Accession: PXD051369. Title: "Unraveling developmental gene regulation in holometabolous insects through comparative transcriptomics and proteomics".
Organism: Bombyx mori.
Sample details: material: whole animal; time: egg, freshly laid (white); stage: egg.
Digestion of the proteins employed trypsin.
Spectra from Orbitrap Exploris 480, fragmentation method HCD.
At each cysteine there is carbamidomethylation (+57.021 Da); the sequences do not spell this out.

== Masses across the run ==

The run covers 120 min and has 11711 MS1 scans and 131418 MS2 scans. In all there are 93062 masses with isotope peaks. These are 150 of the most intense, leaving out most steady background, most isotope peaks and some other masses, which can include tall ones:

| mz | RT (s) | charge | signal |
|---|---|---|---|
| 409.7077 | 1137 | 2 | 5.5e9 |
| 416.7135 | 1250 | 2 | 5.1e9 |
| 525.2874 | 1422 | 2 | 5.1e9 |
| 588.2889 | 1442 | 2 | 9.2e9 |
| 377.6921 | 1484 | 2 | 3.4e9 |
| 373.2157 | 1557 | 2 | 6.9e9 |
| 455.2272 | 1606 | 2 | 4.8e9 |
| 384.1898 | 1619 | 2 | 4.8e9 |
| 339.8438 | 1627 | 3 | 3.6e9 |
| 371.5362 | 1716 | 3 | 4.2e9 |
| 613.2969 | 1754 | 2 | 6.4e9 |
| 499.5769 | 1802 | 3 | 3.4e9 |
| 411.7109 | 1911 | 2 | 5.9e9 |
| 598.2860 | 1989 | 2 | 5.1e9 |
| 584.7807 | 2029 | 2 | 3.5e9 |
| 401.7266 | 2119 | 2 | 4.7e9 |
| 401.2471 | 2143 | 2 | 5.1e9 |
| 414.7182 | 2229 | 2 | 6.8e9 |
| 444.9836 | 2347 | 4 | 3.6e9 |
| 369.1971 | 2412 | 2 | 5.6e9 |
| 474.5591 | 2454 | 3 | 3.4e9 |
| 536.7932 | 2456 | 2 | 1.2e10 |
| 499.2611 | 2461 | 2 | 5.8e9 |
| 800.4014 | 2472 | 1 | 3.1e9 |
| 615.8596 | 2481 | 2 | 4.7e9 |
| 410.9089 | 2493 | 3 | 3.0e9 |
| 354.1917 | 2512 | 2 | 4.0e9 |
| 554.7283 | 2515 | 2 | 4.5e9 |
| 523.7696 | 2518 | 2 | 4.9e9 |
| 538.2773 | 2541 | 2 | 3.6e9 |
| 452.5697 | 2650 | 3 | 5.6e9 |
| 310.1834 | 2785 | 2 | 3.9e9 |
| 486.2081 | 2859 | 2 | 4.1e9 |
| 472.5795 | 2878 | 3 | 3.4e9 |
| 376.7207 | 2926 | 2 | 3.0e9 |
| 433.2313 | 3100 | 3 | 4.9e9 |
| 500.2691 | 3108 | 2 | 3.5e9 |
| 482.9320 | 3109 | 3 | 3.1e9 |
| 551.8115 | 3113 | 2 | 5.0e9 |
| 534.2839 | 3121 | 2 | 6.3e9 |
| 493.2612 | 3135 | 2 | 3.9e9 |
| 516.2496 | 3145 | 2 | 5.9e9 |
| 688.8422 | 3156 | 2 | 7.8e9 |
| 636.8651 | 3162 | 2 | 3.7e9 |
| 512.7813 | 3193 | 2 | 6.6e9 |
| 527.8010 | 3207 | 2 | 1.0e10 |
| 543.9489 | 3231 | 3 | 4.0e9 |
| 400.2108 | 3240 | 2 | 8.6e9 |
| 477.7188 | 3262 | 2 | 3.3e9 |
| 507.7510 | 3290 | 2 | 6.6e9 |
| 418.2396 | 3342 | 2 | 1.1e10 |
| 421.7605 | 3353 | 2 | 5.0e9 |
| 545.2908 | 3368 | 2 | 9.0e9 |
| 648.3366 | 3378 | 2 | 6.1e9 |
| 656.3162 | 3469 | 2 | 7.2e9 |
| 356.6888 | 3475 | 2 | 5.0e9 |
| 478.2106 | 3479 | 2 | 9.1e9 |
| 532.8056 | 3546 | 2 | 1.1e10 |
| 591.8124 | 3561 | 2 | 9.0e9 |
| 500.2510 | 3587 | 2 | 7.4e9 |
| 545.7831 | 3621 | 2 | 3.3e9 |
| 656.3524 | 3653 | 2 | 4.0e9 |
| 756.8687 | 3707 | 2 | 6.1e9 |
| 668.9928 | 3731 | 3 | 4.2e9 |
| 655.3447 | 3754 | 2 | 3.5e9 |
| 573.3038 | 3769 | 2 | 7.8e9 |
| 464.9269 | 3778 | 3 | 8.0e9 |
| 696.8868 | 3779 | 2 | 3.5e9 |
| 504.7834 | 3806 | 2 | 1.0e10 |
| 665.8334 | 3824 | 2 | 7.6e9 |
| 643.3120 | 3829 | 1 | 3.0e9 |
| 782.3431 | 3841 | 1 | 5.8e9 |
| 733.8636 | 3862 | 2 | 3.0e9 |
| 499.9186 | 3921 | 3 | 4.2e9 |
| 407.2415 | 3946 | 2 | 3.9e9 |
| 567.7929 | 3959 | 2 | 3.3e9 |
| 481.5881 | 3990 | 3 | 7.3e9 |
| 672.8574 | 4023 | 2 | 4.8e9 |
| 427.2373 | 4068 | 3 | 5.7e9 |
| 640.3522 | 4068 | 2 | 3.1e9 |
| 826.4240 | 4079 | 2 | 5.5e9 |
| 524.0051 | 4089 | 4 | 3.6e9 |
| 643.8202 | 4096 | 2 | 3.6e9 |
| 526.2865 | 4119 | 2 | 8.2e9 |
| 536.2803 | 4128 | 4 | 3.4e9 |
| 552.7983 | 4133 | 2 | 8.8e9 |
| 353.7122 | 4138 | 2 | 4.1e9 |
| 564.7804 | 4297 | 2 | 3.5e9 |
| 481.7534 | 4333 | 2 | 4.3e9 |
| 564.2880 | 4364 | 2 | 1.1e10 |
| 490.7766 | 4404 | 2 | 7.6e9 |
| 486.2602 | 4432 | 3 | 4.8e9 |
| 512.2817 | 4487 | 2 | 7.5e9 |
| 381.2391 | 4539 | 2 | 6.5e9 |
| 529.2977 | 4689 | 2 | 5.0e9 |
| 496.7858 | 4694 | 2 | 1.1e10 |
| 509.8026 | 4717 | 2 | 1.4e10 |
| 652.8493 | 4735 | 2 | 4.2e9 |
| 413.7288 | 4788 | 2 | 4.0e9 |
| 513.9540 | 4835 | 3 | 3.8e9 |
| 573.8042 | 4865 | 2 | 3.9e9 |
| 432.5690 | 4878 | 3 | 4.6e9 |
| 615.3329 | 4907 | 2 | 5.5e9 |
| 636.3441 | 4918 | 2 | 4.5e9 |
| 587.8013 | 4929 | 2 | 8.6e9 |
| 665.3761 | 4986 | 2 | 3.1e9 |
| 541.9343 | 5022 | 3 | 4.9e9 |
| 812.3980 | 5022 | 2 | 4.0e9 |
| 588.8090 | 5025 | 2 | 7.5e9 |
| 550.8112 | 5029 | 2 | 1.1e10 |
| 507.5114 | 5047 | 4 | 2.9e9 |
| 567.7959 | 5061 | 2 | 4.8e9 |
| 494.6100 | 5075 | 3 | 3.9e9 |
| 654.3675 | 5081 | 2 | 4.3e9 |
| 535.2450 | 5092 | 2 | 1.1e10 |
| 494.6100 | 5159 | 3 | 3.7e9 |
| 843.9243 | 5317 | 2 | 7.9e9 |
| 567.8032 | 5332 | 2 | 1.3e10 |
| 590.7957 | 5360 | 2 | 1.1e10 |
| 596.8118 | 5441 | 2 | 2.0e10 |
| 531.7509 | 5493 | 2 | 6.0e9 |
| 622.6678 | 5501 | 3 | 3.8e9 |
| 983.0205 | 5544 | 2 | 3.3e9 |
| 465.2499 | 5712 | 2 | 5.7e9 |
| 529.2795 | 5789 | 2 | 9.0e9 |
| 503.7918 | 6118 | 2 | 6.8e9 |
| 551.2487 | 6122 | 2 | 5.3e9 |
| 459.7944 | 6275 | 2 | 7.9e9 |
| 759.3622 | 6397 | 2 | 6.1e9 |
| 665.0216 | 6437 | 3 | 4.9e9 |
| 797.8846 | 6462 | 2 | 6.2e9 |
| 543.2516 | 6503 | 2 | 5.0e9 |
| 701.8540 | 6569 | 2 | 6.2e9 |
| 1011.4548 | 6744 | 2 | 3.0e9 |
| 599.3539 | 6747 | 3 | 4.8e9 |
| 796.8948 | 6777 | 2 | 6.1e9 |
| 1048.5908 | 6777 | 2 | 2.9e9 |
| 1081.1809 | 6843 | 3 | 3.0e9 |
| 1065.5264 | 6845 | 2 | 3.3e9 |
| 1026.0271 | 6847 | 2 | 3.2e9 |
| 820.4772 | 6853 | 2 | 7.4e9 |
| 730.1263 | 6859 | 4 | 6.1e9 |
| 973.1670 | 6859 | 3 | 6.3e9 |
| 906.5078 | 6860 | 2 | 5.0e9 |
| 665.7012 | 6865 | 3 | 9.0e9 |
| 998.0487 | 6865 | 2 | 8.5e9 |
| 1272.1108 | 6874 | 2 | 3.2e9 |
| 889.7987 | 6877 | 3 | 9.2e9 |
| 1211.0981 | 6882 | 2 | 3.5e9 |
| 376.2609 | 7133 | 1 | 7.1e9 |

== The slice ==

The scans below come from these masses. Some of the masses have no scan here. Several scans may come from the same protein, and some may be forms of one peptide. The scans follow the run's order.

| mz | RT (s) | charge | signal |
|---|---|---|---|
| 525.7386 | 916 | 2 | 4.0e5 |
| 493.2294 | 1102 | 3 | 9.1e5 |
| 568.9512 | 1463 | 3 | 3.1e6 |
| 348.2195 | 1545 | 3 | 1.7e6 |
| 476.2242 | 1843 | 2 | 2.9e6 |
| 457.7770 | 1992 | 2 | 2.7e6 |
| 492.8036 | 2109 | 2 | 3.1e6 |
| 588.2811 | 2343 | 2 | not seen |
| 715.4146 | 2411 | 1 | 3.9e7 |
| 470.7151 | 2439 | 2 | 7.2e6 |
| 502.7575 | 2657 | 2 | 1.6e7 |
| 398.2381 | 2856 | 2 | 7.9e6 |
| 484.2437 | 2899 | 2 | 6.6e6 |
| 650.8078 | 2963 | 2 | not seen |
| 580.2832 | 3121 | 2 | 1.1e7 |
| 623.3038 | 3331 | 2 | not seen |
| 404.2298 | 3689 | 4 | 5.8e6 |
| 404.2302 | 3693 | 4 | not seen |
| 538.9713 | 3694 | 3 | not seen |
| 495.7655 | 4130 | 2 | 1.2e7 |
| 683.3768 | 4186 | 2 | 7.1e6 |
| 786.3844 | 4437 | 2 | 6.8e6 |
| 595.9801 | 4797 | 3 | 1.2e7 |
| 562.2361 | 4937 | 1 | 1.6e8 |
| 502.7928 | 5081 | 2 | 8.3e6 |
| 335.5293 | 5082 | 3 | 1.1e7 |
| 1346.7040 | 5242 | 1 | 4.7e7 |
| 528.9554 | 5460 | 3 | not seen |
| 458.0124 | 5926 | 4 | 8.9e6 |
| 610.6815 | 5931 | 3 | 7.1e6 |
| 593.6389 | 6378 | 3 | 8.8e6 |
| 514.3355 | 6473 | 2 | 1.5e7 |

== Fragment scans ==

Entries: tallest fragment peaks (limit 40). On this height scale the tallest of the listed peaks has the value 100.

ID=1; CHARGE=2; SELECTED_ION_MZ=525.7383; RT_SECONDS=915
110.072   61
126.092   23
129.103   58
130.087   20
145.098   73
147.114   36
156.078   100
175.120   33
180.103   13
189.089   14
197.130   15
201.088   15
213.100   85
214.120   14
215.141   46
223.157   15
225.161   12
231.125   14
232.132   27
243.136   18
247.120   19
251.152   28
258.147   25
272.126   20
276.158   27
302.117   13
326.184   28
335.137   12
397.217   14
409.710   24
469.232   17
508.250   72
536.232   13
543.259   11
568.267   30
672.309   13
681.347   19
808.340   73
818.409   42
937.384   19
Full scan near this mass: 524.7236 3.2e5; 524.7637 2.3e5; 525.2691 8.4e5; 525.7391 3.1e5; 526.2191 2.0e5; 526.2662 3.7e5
Fragment assignments: y(1) +R 175.12 | y(4) +CSN 536.23 | y(7) +GSQ 808.34 | y(8) +E 937.38 | b(2) +LE 243.14 | a(2) 215.14
Sequence: LEGSQCSNR
Confidence: secure, 98%
Runners-up: nothing close
Protein: Thioredoxin domain-containing protein 17 (101742990, A0A8R2R156)

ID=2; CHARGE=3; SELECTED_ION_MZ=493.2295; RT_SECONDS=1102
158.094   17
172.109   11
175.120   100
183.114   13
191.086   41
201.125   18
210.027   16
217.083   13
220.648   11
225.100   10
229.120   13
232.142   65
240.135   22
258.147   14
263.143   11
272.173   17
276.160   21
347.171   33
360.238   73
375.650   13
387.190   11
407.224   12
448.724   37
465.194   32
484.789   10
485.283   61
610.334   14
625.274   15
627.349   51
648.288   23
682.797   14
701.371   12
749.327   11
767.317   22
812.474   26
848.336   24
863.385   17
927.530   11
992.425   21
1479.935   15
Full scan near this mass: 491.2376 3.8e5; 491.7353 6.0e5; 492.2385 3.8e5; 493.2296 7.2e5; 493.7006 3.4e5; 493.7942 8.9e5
Fragment assignments: y(2) +EK 276.16 | y(6) 648.29 | y(7) +T 749.33 | y(8) +N 863.39 | y(9) +E 992.43 | y(11)++ +EK 625.27 | y(12)++ +D 682.80 | b(2) +LD 229.12 | y(2)-H2O 258.15 | y(3)-H2O 387.19 | a(2) 201.13
Sequence: LDEKENTGGEEEK
Confidence: secure, 99%
Runners-up: nothing close
Protein: Density-regulated protein (101745156, A0A8R1WLG0)

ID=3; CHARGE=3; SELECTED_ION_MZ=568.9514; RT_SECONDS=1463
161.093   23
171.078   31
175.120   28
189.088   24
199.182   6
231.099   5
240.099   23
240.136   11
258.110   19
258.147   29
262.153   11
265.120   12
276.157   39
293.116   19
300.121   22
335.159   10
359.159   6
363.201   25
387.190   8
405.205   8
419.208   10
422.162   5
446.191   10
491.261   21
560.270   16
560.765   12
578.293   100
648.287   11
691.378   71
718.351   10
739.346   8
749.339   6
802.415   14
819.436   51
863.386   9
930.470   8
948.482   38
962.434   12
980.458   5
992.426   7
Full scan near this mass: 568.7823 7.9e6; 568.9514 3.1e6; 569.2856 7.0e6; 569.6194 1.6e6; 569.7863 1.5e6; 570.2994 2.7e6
Relative to scan 2, the neutral mass is about 227.17 Da heavier. Shared peaks include that scan's y(2), y(6), y(7), y(8) and y(9).
Fragment assignments: y(2) +EK 276.16 | y(3) +E 405.21 | y(6) +GGE 648.29 | y(7) +T 749.34 | y(8) +N 863.39 | y(9) +E 992.43 | y(10)++ +K 560.77 | y(13)++ +LDE 739.35 | y(2)-H2O 258.15 | y(3)-H2O 387.19
Sequence: VKLDEKENTGGEEEK
Confidence: secure, 99%
Runners-up: nothing close
Protein: Density-regulated protein (101745156, A0A8R1WLG0)

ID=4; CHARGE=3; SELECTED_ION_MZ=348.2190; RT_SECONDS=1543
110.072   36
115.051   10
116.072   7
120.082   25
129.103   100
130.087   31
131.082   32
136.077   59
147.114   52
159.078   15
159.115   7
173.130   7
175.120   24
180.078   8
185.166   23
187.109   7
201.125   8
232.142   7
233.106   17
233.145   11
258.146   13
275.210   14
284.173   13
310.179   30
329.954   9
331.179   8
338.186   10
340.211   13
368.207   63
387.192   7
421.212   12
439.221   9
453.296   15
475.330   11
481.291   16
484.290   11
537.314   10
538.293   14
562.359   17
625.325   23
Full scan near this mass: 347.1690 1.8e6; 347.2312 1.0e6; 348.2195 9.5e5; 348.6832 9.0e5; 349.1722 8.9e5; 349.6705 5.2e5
Fragment assignments: y(1) +K 147.11 | y(2) +K 275.21 | y(4) +SL 475.33 | y(5) +S 562.36 | b(4) 368.21 | b(5) +L 481.29 | y(1)-H2O 129.10 | y(1)-NH3 130.09 | b(5)-H2O++ 232.14 | a(4) 340.21 | a(5) 453.30 | int. GLS 258.15
Sequence: RPGGLSSLKK
Confidence: secure, 99%
Runners-up: nothing close
Protein: Nucleoporin Nup133/Nup155-like N-terminal domain-containing protein (A0A8R2R3M0)

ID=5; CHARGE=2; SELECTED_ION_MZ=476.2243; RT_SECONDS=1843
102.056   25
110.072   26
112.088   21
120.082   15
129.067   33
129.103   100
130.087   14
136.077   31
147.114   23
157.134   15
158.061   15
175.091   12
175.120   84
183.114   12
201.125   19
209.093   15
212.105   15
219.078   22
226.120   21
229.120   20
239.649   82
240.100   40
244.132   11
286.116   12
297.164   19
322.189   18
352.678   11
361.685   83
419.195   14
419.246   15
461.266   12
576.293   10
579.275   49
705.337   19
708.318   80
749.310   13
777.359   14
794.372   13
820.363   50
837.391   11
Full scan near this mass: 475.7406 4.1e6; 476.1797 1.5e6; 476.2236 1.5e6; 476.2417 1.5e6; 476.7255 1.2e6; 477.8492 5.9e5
Fragment assignments: y(1) +R 175.12 | y(2) +F 322.19 | y(3) +P 419.25 | y(4) +C 579.28 | y(5) +E 708.32 | b(2) +DK 244.13 | b(2)-H2O 226.12 | immonium E 102.06 | immonium R-NH3 112.09 | immonium F 120.08
Sequence: DKECPFR
Confidence: secure, 98%
Runners-up: nothing close
Protein: Thioredoxin domain-containing protein 17 (101742990, A0A8R2R156)

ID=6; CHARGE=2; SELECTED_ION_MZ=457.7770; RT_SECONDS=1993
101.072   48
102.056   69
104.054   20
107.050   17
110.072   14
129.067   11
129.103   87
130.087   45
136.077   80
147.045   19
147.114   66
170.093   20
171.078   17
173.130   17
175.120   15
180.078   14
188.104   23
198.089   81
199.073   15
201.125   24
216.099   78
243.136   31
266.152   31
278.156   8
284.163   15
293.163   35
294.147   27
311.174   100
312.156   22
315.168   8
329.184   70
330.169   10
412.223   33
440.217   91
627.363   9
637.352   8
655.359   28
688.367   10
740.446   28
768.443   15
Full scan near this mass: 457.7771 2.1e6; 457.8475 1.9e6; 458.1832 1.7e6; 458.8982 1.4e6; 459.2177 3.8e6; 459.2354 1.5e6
Fragment assignments: y(1) +K 147.11 | b(7) 655.36 | b(8) +L 768.44 | y(1)-H2O 129.10 | y(1)-NH3 130.09 | b(7)-H2O 637.35 | a(8) 740.45
Sequence: RPGGLSSLK
Confidence: probable, 90%
Runners-up: nothing close
Protein: Nucleoporin Nup133/Nup155-like N-terminal domain-containing protein (A0A8R2R3M0)

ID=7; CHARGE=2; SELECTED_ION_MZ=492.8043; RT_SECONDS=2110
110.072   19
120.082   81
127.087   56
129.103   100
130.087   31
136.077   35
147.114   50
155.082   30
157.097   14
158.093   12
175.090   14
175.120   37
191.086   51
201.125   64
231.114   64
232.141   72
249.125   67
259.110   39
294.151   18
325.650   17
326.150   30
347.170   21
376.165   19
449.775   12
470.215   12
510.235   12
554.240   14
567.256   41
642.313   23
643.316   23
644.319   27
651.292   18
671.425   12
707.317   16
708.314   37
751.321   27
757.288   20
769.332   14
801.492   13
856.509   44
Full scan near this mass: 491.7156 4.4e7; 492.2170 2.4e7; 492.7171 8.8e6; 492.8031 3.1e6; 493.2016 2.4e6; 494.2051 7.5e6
Fragment assignments: y(1) +R 175.12 | y(7) 671.43 | y(10) +GGA 856.51 | y(1)-NH3 158.09
Sequence: KGGAAAAALVR
Confidence: favoured, 80%
Runners-up: nothing close
Protein: Nucleoporin Nup133/Nup155-like N-terminal domain-containing protein (A0A8R2R3M0), if the peptide is right

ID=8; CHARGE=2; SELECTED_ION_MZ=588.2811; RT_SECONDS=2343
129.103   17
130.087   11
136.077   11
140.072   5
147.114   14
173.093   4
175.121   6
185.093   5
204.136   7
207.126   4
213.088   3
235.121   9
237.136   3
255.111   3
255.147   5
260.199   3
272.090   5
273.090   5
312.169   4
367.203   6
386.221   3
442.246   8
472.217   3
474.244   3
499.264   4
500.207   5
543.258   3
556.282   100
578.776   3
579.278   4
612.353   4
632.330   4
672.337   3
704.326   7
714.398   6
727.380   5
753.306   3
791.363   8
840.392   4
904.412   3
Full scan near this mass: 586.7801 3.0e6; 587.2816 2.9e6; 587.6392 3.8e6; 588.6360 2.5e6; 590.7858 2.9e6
Fragment assignments: y(1) +R 175.12 | y(7) 791.36 | y(8)++ +R 474.24 | b(4) 500.21 | y(2)-NH3 255.15 | y(3)-NH3 312.17 | y(5)-CH4SO 499.26 | a(4) 472.22 | precursor-CH4SO++ 556.28 | precursor-H2O++ 579.28
Sequence: (ac)-ADRDLSM(ox)GPR
Confidence: probable, 90%
Runners-up: nothing close
Protein: Density-regulated protein (101745156, A0A8R1WLG0)

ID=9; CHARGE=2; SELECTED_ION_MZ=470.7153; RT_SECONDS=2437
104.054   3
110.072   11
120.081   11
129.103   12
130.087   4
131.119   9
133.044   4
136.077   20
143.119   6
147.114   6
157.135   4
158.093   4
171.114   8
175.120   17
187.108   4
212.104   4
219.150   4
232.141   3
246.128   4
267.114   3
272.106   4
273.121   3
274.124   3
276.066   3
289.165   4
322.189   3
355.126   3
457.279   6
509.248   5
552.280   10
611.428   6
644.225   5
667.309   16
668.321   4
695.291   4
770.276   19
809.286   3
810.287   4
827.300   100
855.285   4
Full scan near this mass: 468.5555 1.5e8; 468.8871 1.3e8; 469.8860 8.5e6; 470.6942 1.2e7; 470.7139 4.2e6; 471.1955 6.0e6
Fragment assignments: y(1) +R 175.12 | y(4) +YVD 552.28 | y(5) +D 667.31 | b(2) +LC 274.12 | y(1)-NH3 158.09 | y(2)-NH3 273.12 | a(2) 246.13 | immonium C(cam) 133.04 | immonium Y 136.08
Sequence: LCDYVDR
Confidence: probable, 90%
Runners-up: nothing close
Protein: Nucleoporin Nup133/Nup155-like N-terminal domain-containing protein (A0A8R2R3M0)

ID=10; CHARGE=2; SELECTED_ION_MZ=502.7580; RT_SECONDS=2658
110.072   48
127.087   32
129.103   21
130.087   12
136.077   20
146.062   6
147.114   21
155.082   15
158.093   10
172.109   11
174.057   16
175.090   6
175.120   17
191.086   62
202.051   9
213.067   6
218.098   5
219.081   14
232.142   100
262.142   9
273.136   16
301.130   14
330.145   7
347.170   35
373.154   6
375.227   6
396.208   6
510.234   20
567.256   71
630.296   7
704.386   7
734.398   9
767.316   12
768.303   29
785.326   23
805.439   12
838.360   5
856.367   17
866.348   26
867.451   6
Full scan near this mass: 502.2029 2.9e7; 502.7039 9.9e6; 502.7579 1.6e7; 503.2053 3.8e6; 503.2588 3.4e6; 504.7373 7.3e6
Fragment assignments: y(1) +K 147.11 | y(2) +D 262.14 | y(3) +L 375.23 | y(6) +LSE 704.39 | y(7) +Y 867.45 | b(2) +HY 301.13 | b(5) +LSE 630.30 | y(1)-H2O 129.10 | y(1)-NH3 130.09 | b(3)-H2O 396.21 | a(2) 273.14 | immonium H 110.07 | immonium Y 136.08
Sequence: HYLSELDK
Confidence: secure, 99%
Runners-up: nothing close
Protein: Thioredoxin domain-containing protein 17 (101742990, A0A8R2R156)

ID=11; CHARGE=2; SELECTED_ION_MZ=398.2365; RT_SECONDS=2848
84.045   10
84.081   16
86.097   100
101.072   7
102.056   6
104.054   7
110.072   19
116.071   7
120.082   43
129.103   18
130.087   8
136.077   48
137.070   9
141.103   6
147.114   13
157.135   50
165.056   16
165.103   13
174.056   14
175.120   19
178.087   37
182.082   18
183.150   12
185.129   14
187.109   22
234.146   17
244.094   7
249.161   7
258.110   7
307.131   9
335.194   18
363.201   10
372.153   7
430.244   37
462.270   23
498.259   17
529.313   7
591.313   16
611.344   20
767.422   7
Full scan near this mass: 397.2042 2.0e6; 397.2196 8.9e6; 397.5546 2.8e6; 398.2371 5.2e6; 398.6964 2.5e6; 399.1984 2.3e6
Fragment assignments: y(1) +K 147.11 | y(2) +S 234.15 | y(3) +T 335.19 | y(4) +Y 498.26 | y(5) +L 611.34 | b(2) +AL 185.13 | y(1)-H2O 129.10 | y(1)-NH3 130.09 | a(2) 157.14 | immonium K-NH3 84.08 | immonium L/I 86.10 | immonium Y 136.08
Sequence: ALLYTSK
Confidence: secure, 99%
Runners-up: nothing close
Protein: Nucleoporin Nup133/Nup155-like N-terminal domain-containing protein (A0A8R2R3M0)

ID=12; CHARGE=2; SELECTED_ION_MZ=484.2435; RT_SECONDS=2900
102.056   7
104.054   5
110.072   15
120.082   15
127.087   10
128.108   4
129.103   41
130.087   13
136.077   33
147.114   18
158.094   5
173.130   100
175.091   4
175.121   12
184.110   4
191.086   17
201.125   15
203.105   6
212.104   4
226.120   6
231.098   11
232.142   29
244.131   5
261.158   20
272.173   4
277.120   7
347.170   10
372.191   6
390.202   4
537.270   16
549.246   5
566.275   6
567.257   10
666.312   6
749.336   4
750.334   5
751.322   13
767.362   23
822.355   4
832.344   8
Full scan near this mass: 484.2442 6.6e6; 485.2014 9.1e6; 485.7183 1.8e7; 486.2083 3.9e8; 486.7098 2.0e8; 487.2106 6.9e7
Fragment assignments: y(1) +K 147.11 | y(2) +N 261.16 | y(3) +E 390.20 | y(4) +F 537.27 | y(5) +E 666.31 | y(6) +T 767.36 | b(2) +SL 201.13 | y(1)-H2O 129.10 | y(1)-NH3 130.09 | y(2)-NH3 244.13 | y(3)-H2O 372.19 | y(6)-NH3 750.33 | a(2) 173.13 | int. TE-CO 203.11 | int. TE 231.10 | int. EF 277.12 | immonium E 102.06 | immonium F 120.08
Sequence: SLTEFENK
Confidence: secure, 99%
Runners-up: nothing close
Protein: Nucleoporin Nup133/Nup155-like N-terminal domain-containing protein (A0A8R2R3M0)

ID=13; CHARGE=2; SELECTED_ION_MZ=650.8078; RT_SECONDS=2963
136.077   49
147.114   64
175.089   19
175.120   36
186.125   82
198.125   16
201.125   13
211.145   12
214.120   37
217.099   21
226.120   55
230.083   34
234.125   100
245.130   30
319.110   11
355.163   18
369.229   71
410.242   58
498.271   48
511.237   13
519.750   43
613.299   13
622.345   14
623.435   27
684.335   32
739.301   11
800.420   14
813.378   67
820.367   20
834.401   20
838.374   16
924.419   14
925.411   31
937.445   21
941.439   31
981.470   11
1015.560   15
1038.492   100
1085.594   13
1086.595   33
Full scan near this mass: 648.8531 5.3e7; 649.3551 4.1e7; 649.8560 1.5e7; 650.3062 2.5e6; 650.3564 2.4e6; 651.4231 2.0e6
Fragment assignments: y(1) +R 175.12 | y(3) +PP 369.23 | y(4) +E 498.27 | y(5) +D 613.30 | y(6) +A 684.34 | y(7) +E 813.38 | y(8) +Q 941.44 | y(9) +P 1038.49 | y(9)++ 519.75 | y(8)-NH3 924.42 | y(9)-NH3++ 511.24 | a(2) 234.13 | int. PQ-CO 198.13 | int. PQ 226.12 | int. FP 245.13 | int. PQE 355.16
Sequence: NFPQEADEPPR selected as M+1
Confidence: secure, 99%
Runners-up: nothing close
Protein: Nucleoporin Nup133/Nup155-like N-terminal domain-containing protein (A0A8R2R3M0)

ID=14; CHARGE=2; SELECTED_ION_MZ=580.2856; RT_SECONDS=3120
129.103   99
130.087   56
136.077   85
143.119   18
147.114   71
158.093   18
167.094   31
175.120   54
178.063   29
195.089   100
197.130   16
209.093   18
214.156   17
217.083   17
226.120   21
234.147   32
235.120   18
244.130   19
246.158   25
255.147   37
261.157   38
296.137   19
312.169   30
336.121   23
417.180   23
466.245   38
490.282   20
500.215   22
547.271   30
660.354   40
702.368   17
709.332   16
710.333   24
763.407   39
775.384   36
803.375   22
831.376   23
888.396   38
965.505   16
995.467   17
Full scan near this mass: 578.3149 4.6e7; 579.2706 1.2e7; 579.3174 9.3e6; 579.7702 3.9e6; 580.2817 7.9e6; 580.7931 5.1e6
Against scan 8, this peptide measures about 15.99 Da lighter. The peaks in common include scan 8's b(4) and y(1). Shifted by that mass, divided by the ion's charge: that scan's y(7) to 775.38, y(8)++ to 466.25.
Fragment assignments: y(1) +R 175.12 | y(5) 547.27 | y(6) +L 660.35 | y(7) +D 775.38 | y(8)++ +R 466.25 | b(4) 500.22 | b(7) +LSM 831.38 | b(8) +G 888.40 | y(1)-NH3 158.09 | y(2)-NH3 255.15 | y(3)-NH3 312.17 | a(7) 803.38
Sequence: (ac)-ADRDLSMGPR
Confidence: secure, 99%
Runners-up: nothing close
Protein: Density-regulated protein (101745156, A0A8R1WLG0)

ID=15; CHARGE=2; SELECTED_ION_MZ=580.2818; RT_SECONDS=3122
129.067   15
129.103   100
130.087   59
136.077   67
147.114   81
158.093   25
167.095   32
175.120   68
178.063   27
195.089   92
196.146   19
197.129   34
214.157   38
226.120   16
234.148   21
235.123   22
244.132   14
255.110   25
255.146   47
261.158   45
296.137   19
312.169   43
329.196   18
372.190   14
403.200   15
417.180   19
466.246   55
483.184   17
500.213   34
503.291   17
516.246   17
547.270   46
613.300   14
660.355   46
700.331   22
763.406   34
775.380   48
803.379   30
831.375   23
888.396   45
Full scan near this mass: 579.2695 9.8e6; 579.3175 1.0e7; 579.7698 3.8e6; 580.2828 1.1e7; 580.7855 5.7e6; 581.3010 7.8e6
Same precursor as scan 14 and at about the same time. The peaks in common include scan 14's b(4), b(7), b(8), y(1), y(5), y(6), y(7) and y(8)++.
Fragment assignments: y(1) +R 175.12 | y(3) +GP 329.20 | y(5) +SM 547.27 | y(6) +L 660.36 | y(7) +D 775.38 | y(8)++ +R 466.25 | b(4) 500.21 | b(5) +L 613.30 | b(6) +S 700.33 | b(7) +M 831.38 | b(8) +G 888.40 | y(1)-NH3 158.09 | y(2)-NH3 255.15 | y(3)-NH3 312.17 | b(4)-NH3 483.18 | a(7) 803.38
Sequence: (ac)-ADRDLSMGPR
Confidence: secure, 99%
Runners-up: nothing close
Protein: Density-regulated protein (101745156, A0A8R1WLG0)

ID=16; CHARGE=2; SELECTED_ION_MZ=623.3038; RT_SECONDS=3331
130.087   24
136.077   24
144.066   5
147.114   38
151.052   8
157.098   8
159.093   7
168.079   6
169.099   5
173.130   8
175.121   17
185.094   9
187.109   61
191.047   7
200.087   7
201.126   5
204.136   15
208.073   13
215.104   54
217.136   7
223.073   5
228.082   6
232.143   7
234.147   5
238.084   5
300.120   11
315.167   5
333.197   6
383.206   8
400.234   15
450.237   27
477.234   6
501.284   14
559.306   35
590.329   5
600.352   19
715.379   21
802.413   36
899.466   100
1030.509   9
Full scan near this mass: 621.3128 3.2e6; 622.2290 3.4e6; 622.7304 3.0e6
Fragment assignments: y(1) +R 175.12 | y(3) +PQ 400.23 | y(4) +T 501.28 | y(5) +V 600.35 | y(6) +D 715.38 | y(7) +S 802.41 | y(8) +P 899.47 | y(8)++ 450.24 | y(9) +M 1030.51 | b(2) +DV 215.10 | y(3)-NH3 383.21 | a(2) 187.11 | int. PS-CO 157.10 | int. VT-CO 173.13 | int. PS 185.09 | int. VT 201.13 | int. PSD 300.12
Sequence: DVMPSDVTPQR selected as M+1
Confidence: secure, 99%
Runners-up: nothing close
Protein: Nucleoporin Nup133/Nup155-like N-terminal domain-containing protein (A0A8R2R3M0)

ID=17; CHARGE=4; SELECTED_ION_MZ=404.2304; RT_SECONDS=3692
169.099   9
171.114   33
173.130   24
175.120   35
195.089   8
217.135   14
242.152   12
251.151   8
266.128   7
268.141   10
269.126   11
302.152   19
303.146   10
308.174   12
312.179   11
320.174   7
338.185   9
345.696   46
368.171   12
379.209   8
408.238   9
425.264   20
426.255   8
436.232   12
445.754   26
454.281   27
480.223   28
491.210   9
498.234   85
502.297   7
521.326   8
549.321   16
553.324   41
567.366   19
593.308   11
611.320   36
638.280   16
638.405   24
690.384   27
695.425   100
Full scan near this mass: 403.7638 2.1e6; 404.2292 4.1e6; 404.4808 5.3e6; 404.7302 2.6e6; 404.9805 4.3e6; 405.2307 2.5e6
Fragment assignments: y(1) +R 175.12 | y(2) +H 312.18 | y(3) +L 425.26 | y(4) +Q 553.32 | y(5) +H 690.38 | y(5)++ 345.70 | y(7)++ +SL 445.75 | y(8)++ +L 502.30 | b(4) 498.23 | b(5) +L 611.32 | y(3)-NH3 408.24 | b(2)-H2O 268.14 | b(2)-NH3 269.13 | b(4)-H2O 480.22 | b(5)-H2O 593.31 | int. QL 242.15 | int. LH 251.15 | int. HQ 266.13 | int. SLH-H2O 320.17 | int. SLH 338.19 | int. LHQ 379.21
Sequence: ERPDLLSLHQLHR
Confidence: secure, 99%
Runners-up: nothing close
Protein: Nucleoporin Nup133/Nup155-like N-terminal domain-containing protein (A0A8R2R3M0)

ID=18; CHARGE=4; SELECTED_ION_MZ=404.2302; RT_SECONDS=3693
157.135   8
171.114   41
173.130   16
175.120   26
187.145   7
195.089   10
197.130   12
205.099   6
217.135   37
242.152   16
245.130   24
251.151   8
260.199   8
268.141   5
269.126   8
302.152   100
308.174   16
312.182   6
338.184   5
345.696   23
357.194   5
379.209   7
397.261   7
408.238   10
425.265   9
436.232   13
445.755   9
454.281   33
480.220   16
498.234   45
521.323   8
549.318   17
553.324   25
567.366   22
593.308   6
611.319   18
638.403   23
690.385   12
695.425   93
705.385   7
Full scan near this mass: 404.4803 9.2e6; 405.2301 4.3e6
The same precursor as scan 17 and at about the same time. Recurring here: that scan's b(5), y(1), y(2), y(3), y(4), y(5), y(5)++ and y(7)++.
Fragment assignments: y(1) +R 175.12 | y(2) +H 312.18 | y(3) +L 425.27 | y(4) +Q 553.32 | y(5) +H 690.39 | y(5)++ 345.70 | y(7)++ +SL 445.76 | b(4) 498.23 | b(5) +L 611.32 | y(3)-NH3 408.24 | b(2)-H2O 268.14 | b(2)-NH3 269.13 | b(4)-H2O 480.22 | b(5)-H2O 593.31 | int. SLH 338.18 | int. LHQ 379.21
Sequence: ERPDLLSLHQLHR
Confidence: secure, 99%
Runners-up: nothing close
Protein: Nucleoporin Nup133/Nup155-like N-terminal domain-containing protein (A0A8R2R3M0)

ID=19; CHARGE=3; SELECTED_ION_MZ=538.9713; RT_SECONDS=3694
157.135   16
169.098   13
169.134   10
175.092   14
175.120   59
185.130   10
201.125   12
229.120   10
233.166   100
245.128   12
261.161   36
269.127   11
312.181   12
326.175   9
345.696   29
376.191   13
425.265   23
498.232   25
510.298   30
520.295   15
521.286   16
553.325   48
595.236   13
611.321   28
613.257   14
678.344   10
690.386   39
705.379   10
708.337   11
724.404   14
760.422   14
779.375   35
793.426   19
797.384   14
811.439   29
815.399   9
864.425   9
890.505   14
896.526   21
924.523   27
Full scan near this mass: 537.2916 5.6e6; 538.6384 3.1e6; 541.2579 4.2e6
Fragment assignments: y(1) +R 175.12 | y(2) +H 312.18 | y(3) +L 425.27 | y(4) +Q 553.33 | y(5) +H 690.39 | y(5)++ 345.70 | y(7) +SL 890.51 | b(4) 498.23 | b(5) +L 611.32 | b(6) +L 724.40 | b(7) +S 811.44 | b(8) +L 924.52 | b(2)-NH3 269.13 | b(7)-H2O 793.43 | a(8) 896.53 | int. LS 201.13 | int. DL 229.12 | int. PDL 326.18
Sequence: ERPDLLSLHQLHR selected as M+1
Confidence: secure, 99%
Runners-up: nothing close
Protein: Nucleoporin Nup133/Nup155-like N-terminal domain-containing protein (A0A8R2R3M0)

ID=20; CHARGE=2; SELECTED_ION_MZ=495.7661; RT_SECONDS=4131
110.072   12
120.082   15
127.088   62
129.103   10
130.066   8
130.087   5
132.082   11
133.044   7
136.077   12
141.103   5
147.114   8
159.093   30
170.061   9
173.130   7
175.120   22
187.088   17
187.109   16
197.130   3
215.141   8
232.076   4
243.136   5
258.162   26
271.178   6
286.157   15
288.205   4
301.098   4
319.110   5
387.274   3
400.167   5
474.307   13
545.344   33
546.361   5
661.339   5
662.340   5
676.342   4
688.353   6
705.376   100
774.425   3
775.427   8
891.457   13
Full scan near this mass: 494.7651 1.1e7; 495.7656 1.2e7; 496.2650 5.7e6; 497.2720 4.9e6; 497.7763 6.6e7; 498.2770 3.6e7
Fragment assignments: y(1) +R 175.12 | y(2) +L 288.21 | y(3) +V 387.27 | y(4) +S 474.31 | y(5) +A 545.34 | y(6) +C 705.38 | y(7) +W 891.46 | b(2) +VW 286.16 | y(2)-NH3 271.18 | y(6)-NH3 688.35 | a(2) 258.16 | int. SV 187.11 | int. CA 232.08 | int. CAS-H2O 301.10 | int. CAS 319.11 | immonium C(cam) 133.04 | immonium W 159.09
Sequence: VWCASVLR
Confidence: secure, 99%
Runners-up: nothing close
Protein: Nucleoporin Nup133/Nup155-like N-terminal domain-containing protein (A0A8R2R3M0)

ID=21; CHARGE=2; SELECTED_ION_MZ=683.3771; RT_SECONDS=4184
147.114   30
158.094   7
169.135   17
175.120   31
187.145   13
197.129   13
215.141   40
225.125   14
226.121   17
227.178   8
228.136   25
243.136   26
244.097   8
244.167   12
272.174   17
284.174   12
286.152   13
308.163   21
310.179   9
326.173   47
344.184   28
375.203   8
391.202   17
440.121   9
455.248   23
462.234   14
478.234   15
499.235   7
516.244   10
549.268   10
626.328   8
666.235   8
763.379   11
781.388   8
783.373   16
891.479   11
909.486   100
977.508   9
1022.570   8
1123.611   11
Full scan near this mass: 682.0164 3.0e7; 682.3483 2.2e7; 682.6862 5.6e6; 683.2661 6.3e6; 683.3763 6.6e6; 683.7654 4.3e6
Fragment assignments: y(1) +K 147.11 | y(2) +H 284.17 | y(8) 909.49 | y(8)++ 455.25 | y(9) +L 1022.57 | y(10) +T 1123.61 | b(2) +EL 243.14 | b(3) +T 344.18 | y(8)-H2O 891.48 | b(2)-H2O 225.13 | b(3)-H2O 326.17 | a(2) 215.14 | int. PQ 226.12
Sequence: ELTLPQTDLAHK
Confidence: probable, 90%
Runners-up: nothing close
Protein: Nucleoporin Nup133/Nup155-like N-terminal domain-containing protein (A0A8R2R3M0)

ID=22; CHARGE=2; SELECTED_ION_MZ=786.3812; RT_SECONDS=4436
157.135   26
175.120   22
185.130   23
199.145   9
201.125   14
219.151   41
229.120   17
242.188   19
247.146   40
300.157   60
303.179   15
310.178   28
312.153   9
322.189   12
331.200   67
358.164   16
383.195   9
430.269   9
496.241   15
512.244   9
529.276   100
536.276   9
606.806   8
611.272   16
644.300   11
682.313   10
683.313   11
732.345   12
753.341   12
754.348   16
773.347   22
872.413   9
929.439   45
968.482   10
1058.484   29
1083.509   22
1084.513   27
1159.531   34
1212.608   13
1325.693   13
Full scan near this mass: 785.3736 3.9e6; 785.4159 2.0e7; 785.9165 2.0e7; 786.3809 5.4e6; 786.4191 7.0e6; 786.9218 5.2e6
Fragment assignments: y(1) +R 175.12 | y(2) +Q 303.18 | y(4) +PE 529.28 | y(5) +D 644.30 | y(6) +E 773.35 | y(7) +V 872.41 | y(8) +G 929.44 | y(9) +E 1058.48 | y(10) +T 1159.53 | b(2) +AL 185.13 | b(3) +D 300.16 | y(4)-NH3 512.24 | a(2) 157.14 | int. LD-CO 201.13 | int. LD 229.12
Sequence: ALDLTEGVEDPEQR
Confidence: probable, 90%
Runners-up: nothing close
Protein: Nucleoporin Nup133/Nup155-like N-terminal domain-containing protein (A0A8R2R3M0)

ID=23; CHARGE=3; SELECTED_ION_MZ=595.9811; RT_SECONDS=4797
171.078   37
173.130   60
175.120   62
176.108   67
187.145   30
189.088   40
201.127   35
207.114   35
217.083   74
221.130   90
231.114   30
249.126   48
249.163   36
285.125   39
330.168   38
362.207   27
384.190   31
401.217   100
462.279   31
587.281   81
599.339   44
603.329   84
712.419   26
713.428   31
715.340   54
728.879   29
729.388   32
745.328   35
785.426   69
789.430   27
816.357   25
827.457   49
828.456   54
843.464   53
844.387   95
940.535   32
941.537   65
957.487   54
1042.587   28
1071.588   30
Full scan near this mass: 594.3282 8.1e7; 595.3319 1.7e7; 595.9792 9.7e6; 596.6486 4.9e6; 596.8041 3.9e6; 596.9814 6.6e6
Fragment assignments: y(1) +R 175.12 | y(3) +PE 401.22 | y(5) +GE 587.28 | y(6) +Q 715.34 | y(7) +E 844.39 | y(12)++ 728.88 | y(13)++ +L 785.43 | b(2) +TD 217.08 | b(3) +L 330.17 | b(7) 843.46 | b(9) +VE 1071.59 | y(3)-NH3 384.19 | a(2) 189.09
Sequence: TDLIRPFVEQGEPER
Confidence: secure, 99%
Runners-up: nothing close
Protein: Nucleoporin Nup133/Nup155-like N-terminal domain-containing protein (A0A8R2R3M0)

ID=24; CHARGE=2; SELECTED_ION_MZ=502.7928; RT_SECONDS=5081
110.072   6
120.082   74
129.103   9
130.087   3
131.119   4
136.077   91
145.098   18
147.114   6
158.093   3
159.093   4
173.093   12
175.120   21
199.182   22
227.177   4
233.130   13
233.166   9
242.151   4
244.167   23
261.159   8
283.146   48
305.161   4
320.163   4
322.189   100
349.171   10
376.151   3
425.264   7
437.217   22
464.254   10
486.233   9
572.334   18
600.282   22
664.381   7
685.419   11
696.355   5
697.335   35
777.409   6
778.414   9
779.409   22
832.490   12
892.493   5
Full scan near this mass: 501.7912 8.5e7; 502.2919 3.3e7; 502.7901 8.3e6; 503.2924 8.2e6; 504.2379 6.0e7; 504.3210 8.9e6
Fragment assignments: y(1) +R 175.12 | y(3) +HL 425.26 | y(4) +F 572.33 | y(5) +L 685.42 | y(6) +F 832.49 | b(2) +TA 173.09 | b(3) +F 320.16 | y(1)-NH3 158.09 | a(2) 145.10 | immonium H 110.07 | immonium F 120.08
Sequence: TAFLFHLR
Confidence: secure, 99%
Runners-up: nothing close
Protein: Nucleoporin Nup133/Nup155-like N-terminal domain-containing protein (A0A8R2R3M0)

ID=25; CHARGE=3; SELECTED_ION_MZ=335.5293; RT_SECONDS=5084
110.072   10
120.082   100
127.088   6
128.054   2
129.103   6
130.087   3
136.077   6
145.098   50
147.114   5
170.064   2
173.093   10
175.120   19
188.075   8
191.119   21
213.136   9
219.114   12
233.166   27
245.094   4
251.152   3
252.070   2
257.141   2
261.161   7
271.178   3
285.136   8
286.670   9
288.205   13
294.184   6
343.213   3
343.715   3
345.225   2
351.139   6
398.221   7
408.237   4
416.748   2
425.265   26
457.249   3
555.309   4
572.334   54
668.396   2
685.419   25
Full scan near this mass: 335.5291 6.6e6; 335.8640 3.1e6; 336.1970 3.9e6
The same neutral mass as scan 24, at another charge and at about the same time. The peaks in common include scan 24's b(2), y(1), y(3), y(4) and y(5).
Fragment assignments: y(1) +R 175.12 | y(2) +L 288.21 | y(3) +H 425.27 | y(3)++ 213.14 | y(4) +F 572.33 | y(4)++ 286.67 | y(5) +L 685.42 | y(5)++ 343.21 | y(6)++ +F 416.75 | b(2) +TA 173.09 | y(2)-NH3 271.18 | y(3)-NH3 408.24 | y(4)-NH3 555.31 | y(5)-NH3 668.40 | a(2) 145.10 | int. AF-CO 191.12 | int. AF 219.11 | int. FL-CO 233.17 | int. HL 251.15 | int. FH-CO 257.14 | int. FL 261.16 | int. FH 285.14 | int. LFH 398.22 | immonium H 110.07 | immonium F 120.08
Sequence: TAFLFHLR
Confidence: secure, 99%
Runners-up: nothing close
Protein: Nucleoporin Nup133/Nup155-like N-terminal domain-containing protein (A0A8R2R3M0)

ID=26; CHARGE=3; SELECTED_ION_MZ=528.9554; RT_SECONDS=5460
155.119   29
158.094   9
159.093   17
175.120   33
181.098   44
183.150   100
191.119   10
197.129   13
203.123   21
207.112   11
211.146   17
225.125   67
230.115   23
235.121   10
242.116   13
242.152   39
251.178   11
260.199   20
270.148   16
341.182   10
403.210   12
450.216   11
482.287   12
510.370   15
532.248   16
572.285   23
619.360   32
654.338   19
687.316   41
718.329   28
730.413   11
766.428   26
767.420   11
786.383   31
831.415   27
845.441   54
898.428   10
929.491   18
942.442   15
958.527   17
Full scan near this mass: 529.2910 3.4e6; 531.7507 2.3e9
Fragment assignments: y(2) +LK 260.20 | b(11)-H2O++ 654.34 | a(2) 203.12
Sequence: VMQPHELVEVYLK
Confidence: uncertain, 60%
Runners-up: nothing close
Protein: Nucleoporin Nup133/Nup155-like N-terminal domain-containing protein (A0A8R2R3M0), if the peptide is right

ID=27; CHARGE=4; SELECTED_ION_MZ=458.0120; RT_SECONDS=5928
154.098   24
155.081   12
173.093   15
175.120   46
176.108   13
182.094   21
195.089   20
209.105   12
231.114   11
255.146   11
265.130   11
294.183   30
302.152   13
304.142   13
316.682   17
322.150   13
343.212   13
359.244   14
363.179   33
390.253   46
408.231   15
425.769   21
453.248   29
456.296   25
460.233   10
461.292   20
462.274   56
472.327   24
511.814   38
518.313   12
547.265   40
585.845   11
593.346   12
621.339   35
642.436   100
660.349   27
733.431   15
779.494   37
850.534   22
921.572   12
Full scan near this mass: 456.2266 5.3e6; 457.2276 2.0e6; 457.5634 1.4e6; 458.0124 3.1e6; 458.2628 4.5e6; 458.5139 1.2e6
Fragment assignments: y(1) +R 175.12 | y(3) +AL 359.24 | y(4) +L 472.33 | y(6) +GL 642.44 | y(7) +H 779.49 | y(7)++ 390.25 | y(8) +A 850.53 | y(8)++ 425.77 | y(9) +A 921.57 | y(9)++ 461.29 | y(10)++ +T 511.81 | b(3) +SPH 322.15 | b(6) +GPA 547.27 | b(7) +L 660.35 | b(14)+++ 453.25 | b(3)-H2O 304.14 | b(6)-H2O++ 265.13 | int. GP 155.08 | int. TA 173.09 | int. HG 195.09 | int. AH 209.11 | int. HGPA 363.18 | int. PHGPA 460.23
Sequence: SPHGPALFTAAHGLLALR
Confidence: secure, 99%
Runners-up: nothing close
Protein: Nucleoporin Nup133/Nup155-like N-terminal domain-containing protein (A0A8R2R3M0)

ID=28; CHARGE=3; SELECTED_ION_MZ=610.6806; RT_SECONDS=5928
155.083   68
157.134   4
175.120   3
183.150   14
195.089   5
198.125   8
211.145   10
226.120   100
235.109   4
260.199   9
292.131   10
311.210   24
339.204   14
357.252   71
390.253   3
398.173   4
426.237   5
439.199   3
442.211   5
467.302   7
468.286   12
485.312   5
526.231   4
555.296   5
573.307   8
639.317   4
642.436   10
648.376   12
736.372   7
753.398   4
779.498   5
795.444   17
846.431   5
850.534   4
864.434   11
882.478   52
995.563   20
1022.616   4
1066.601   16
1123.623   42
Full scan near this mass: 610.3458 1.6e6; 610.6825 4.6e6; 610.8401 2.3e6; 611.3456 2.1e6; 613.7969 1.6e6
Fragment assignments: y(1) +R 175.12 | y(6) 642.44 | y(7) +H 779.50 | y(7)++ 390.25 | y(8) +A 850.53 | y(10) +TA 1022.62
Sequence: SPHGPALFTAAHGLLALR selected as M+1
Confidence: favoured, 70%
Runners-up: nothing close
Protein: Nucleoporin Nup133/Nup155-like N-terminal domain-containing protein (A0A8R2R3M0), if the peptide is right

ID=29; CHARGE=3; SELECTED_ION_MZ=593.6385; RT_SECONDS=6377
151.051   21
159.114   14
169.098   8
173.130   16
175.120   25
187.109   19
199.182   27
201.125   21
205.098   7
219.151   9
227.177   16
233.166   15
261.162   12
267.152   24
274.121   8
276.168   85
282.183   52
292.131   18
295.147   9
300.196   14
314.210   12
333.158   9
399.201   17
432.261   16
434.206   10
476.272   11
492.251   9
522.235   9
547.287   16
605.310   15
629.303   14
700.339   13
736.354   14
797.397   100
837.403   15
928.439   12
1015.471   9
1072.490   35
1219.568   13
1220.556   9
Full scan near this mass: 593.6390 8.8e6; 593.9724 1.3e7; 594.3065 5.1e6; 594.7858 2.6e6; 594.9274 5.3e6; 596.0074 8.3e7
Fragment assignments: y(1) +R 175.12 | y(2) +T 276.17 | y(5) +HTD 629.30 | y(6) +A 700.34 | y(7) +P 797.40 | y(7)++ 399.20 | y(8) +M 928.44 | y(9) +S 1015.47 | y(10) +G 1072.49 | y(11) +F 1219.57 | b(2) +VS 187.11 | b(3) +L 300.20 | b(2)-H2O 169.10 | b(3)-H2O 282.18 | a(2) 159.11 | int. SL-CO 173.13 | int. LL-CO 199.18 | int. SL 201.13 | int. FG 205.10 | int. LL 227.18 | int. LF-CO 233.17 | int. LF 261.16 | int. FF-CO 267.15 | int. FGS-H2O 274.12 | int. FGS 292.13 | int. FF 295.15 | int. SLL 314.21 | int. PAHTD 522.24
Sequence: VSLLFFGSMPAHTDTR
Confidence: secure, 99%
Runners-up: nothing close
Protein: Nucleoporin Nup133/Nup155-like N-terminal domain-containing protein (A0A8R2R3M0)

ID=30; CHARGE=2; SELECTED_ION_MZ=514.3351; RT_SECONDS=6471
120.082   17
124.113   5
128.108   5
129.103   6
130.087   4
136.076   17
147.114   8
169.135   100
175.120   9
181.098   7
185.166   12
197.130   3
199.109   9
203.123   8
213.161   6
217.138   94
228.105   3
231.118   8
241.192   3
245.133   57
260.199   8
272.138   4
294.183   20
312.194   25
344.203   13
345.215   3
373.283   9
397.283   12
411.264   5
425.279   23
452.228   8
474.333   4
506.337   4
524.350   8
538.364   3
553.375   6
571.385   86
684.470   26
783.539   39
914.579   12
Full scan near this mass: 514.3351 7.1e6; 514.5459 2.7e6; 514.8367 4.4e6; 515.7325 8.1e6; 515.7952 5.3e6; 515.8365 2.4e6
Fragment assignments: y(1) +K 147.11 | y(2) +I 260.20 | y(3) +L 373.28 | y(4) +T 474.33 | y(5) +P 571.39 | y(6) +I 684.47 | y(7) +V 783.54 | y(8) +M 914.58 | b(2) +LM 245.13 | b(3) +V 344.20 | y(1)-H2O 129.10 | y(1)-NH3 130.09 | y(5)-H2O 553.38 | a(2) 217.14 | int. PT-H2O 181.10 | int. VI-CO 185.17 | int. PT 199.11 | int. MV-CO 203.12 | int. VI 213.16 | int. MV 231.12 | int. IPT-H2O 294.18 | int. IPT 312.19 | int. VIPT 411.26 | int. IPTL 425.28
Sequence: LMVIPTLIK
Confidence: secure, 99%
Runners-up: nothing close
Protein: Thioredoxin domain-containing protein 17 (101742990, A0A8R2R156)

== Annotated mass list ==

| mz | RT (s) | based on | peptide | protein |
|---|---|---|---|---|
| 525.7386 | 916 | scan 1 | LEGSQCSNR | Thioredoxin domain-containing protein 17 (A0A8R2R156) |
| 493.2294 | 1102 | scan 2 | LDEKENTGGEEEK | Density-regulated protein (A0A8R1WLG0) |
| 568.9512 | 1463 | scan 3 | VKLDEKENTGGEEEK | Density-regulated protein (A0A8R1WLG0) |
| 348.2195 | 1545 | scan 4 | RPGGLSSLKK | Nucleoporin Nup133/Nup155-like N-terminal domain-containing protein (A0A8R2R3M0) |
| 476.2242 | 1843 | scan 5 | DKECPFR | Thioredoxin domain-containing protein 17 (A0A8R2R156) |
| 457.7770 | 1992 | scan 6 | RPGGLSSLK | Nucleoporin Nup133/Nup155-like N-terminal domain-containing protein (A0A8R2R3M0) |
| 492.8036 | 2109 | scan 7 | KGGAAAAALVR (uncertain) | Nucleoporin Nup133/Nup155-like N-terminal domain-containing protein (A0A8R2R3M0), if the peptide is right |
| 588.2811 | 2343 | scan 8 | (ac)-ADRDLSM(ox)GPR | Density-regulated protein (A0A8R1WLG0) |
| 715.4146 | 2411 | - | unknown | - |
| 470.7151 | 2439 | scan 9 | LCDYVDR | Nucleoporin Nup133/Nup155-like N-terminal domain-containing protein (A0A8R2R3M0) |
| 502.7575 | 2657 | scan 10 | HYLSELDK | Thioredoxin domain-containing protein 17 (A0A8R2R156) |
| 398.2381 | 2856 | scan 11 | ALLYTSK | Nucleoporin Nup133/Nup155-like N-terminal domain-containing protein (A0A8R2R3M0) |
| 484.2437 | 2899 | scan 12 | SLTEFENK | Nucleoporin Nup133/Nup155-like N-terminal domain-containing protein (A0A8R2R3M0) |
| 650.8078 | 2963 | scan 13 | NFPQEADEPPR selected as M+1 | Nucleoporin Nup133/Nup155-like N-terminal domain-containing protein (A0A8R2R3M0) |
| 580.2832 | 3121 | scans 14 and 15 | (ac)-ADRDLSMGPR | Density-regulated protein (A0A8R1WLG0) |
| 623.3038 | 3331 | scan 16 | DVMPSDVTPQR selected as M+1 | Nucleoporin Nup133/Nup155-like N-terminal domain-containing protein (A0A8R2R3M0) |
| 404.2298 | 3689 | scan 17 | ERPDLLSLHQLHR | Nucleoporin Nup133/Nup155-like N-terminal domain-containing protein (A0A8R2R3M0) |
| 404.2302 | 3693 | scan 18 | ERPDLLSLHQLHR | Nucleoporin Nup133/Nup155-like N-terminal domain-containing protein (A0A8R2R3M0) |
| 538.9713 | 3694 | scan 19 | ERPDLLSLHQLHR selected as M+1 | Nucleoporin Nup133/Nup155-like N-terminal domain-containing protein (A0A8R2R3M0) |
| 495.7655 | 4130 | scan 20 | VWCASVLR | Nucleoporin Nup133/Nup155-like N-terminal domain-containing protein (A0A8R2R3M0) |
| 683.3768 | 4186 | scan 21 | ELTLPQTDLAHK | Nucleoporin Nup133/Nup155-like N-terminal domain-containing protein (A0A8R2R3M0) |
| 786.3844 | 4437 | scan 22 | ALDLTEGVEDPEQR | Nucleoporin Nup133/Nup155-like N-terminal domain-containing protein (A0A8R2R3M0) |
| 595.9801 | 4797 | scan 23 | TDLIRPFVEQGEPER | Nucleoporin Nup133/Nup155-like N-terminal domain-containing protein (A0A8R2R3M0) |
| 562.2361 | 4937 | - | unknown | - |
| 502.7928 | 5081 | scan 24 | TAFLFHLR | Nucleoporin Nup133/Nup155-like N-terminal domain-containing protein (A0A8R2R3M0) |
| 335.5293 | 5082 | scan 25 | TAFLFHLR | Nucleoporin Nup133/Nup155-like N-terminal domain-containing protein (A0A8R2R3M0) |
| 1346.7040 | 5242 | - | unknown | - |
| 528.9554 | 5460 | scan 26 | VMQPHELVEVYLK (uncertain) | Nucleoporin Nup133/Nup155-like N-terminal domain-containing protein (A0A8R2R3M0), if the peptide is right |
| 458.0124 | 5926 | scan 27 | SPHGPALFTAAHGLLALR | Nucleoporin Nup133/Nup155-like N-terminal domain-containing protein (A0A8R2R3M0) |
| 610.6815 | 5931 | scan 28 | SPHGPALFTAAHGLLALR selected as M+1 (uncertain) | Nucleoporin Nup133/Nup155-like N-terminal domain-containing protein (A0A8R2R3M0), if the peptide is right |
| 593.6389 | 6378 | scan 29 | VSLLFFGSMPAHTDTR | Nucleoporin Nup133/Nup155-like N-terminal domain-containing protein (A0A8R2R3M0) |
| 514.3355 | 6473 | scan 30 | LMVIPTLIK | Thioredoxin domain-containing protein 17 (A0A8R2R156) |

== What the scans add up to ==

- Scans 1, 5, 10 and 30: 4 peptides of Thioredoxin domain-containing protein 17 (101742990, A0A8R2R156). These scans cover residues 85-92, 109-115, 122-130 and 137-145 of its 156 residues.
- Scans 2, 3, 8, 14 and 15: 3 peptides of Density-regulated protein (101745156, A0A8R1WLG0). These scans cover residues 2-11 and 57-71 of its 177 residues.
- Scans 4, 6, 9, 11, 12, 13, 16, 17, 18, 19, 20, 21, 22, 23, 24, 25, 27 and 29: 15 peptides of Nucleoporin Nup133/Nup155-like N-terminal domain-containing protein (A0A8R2R3M0). These scans cover residues 25-34, 124-135, 238-253, 363-373, 381-387, 417-434, 483-490, 733-740, 776-790, 817-823, 865-877, 943-953, 980-993 and 1000-1007 of its 1090 residues. Scans 7, 26 and 28 may belong here too.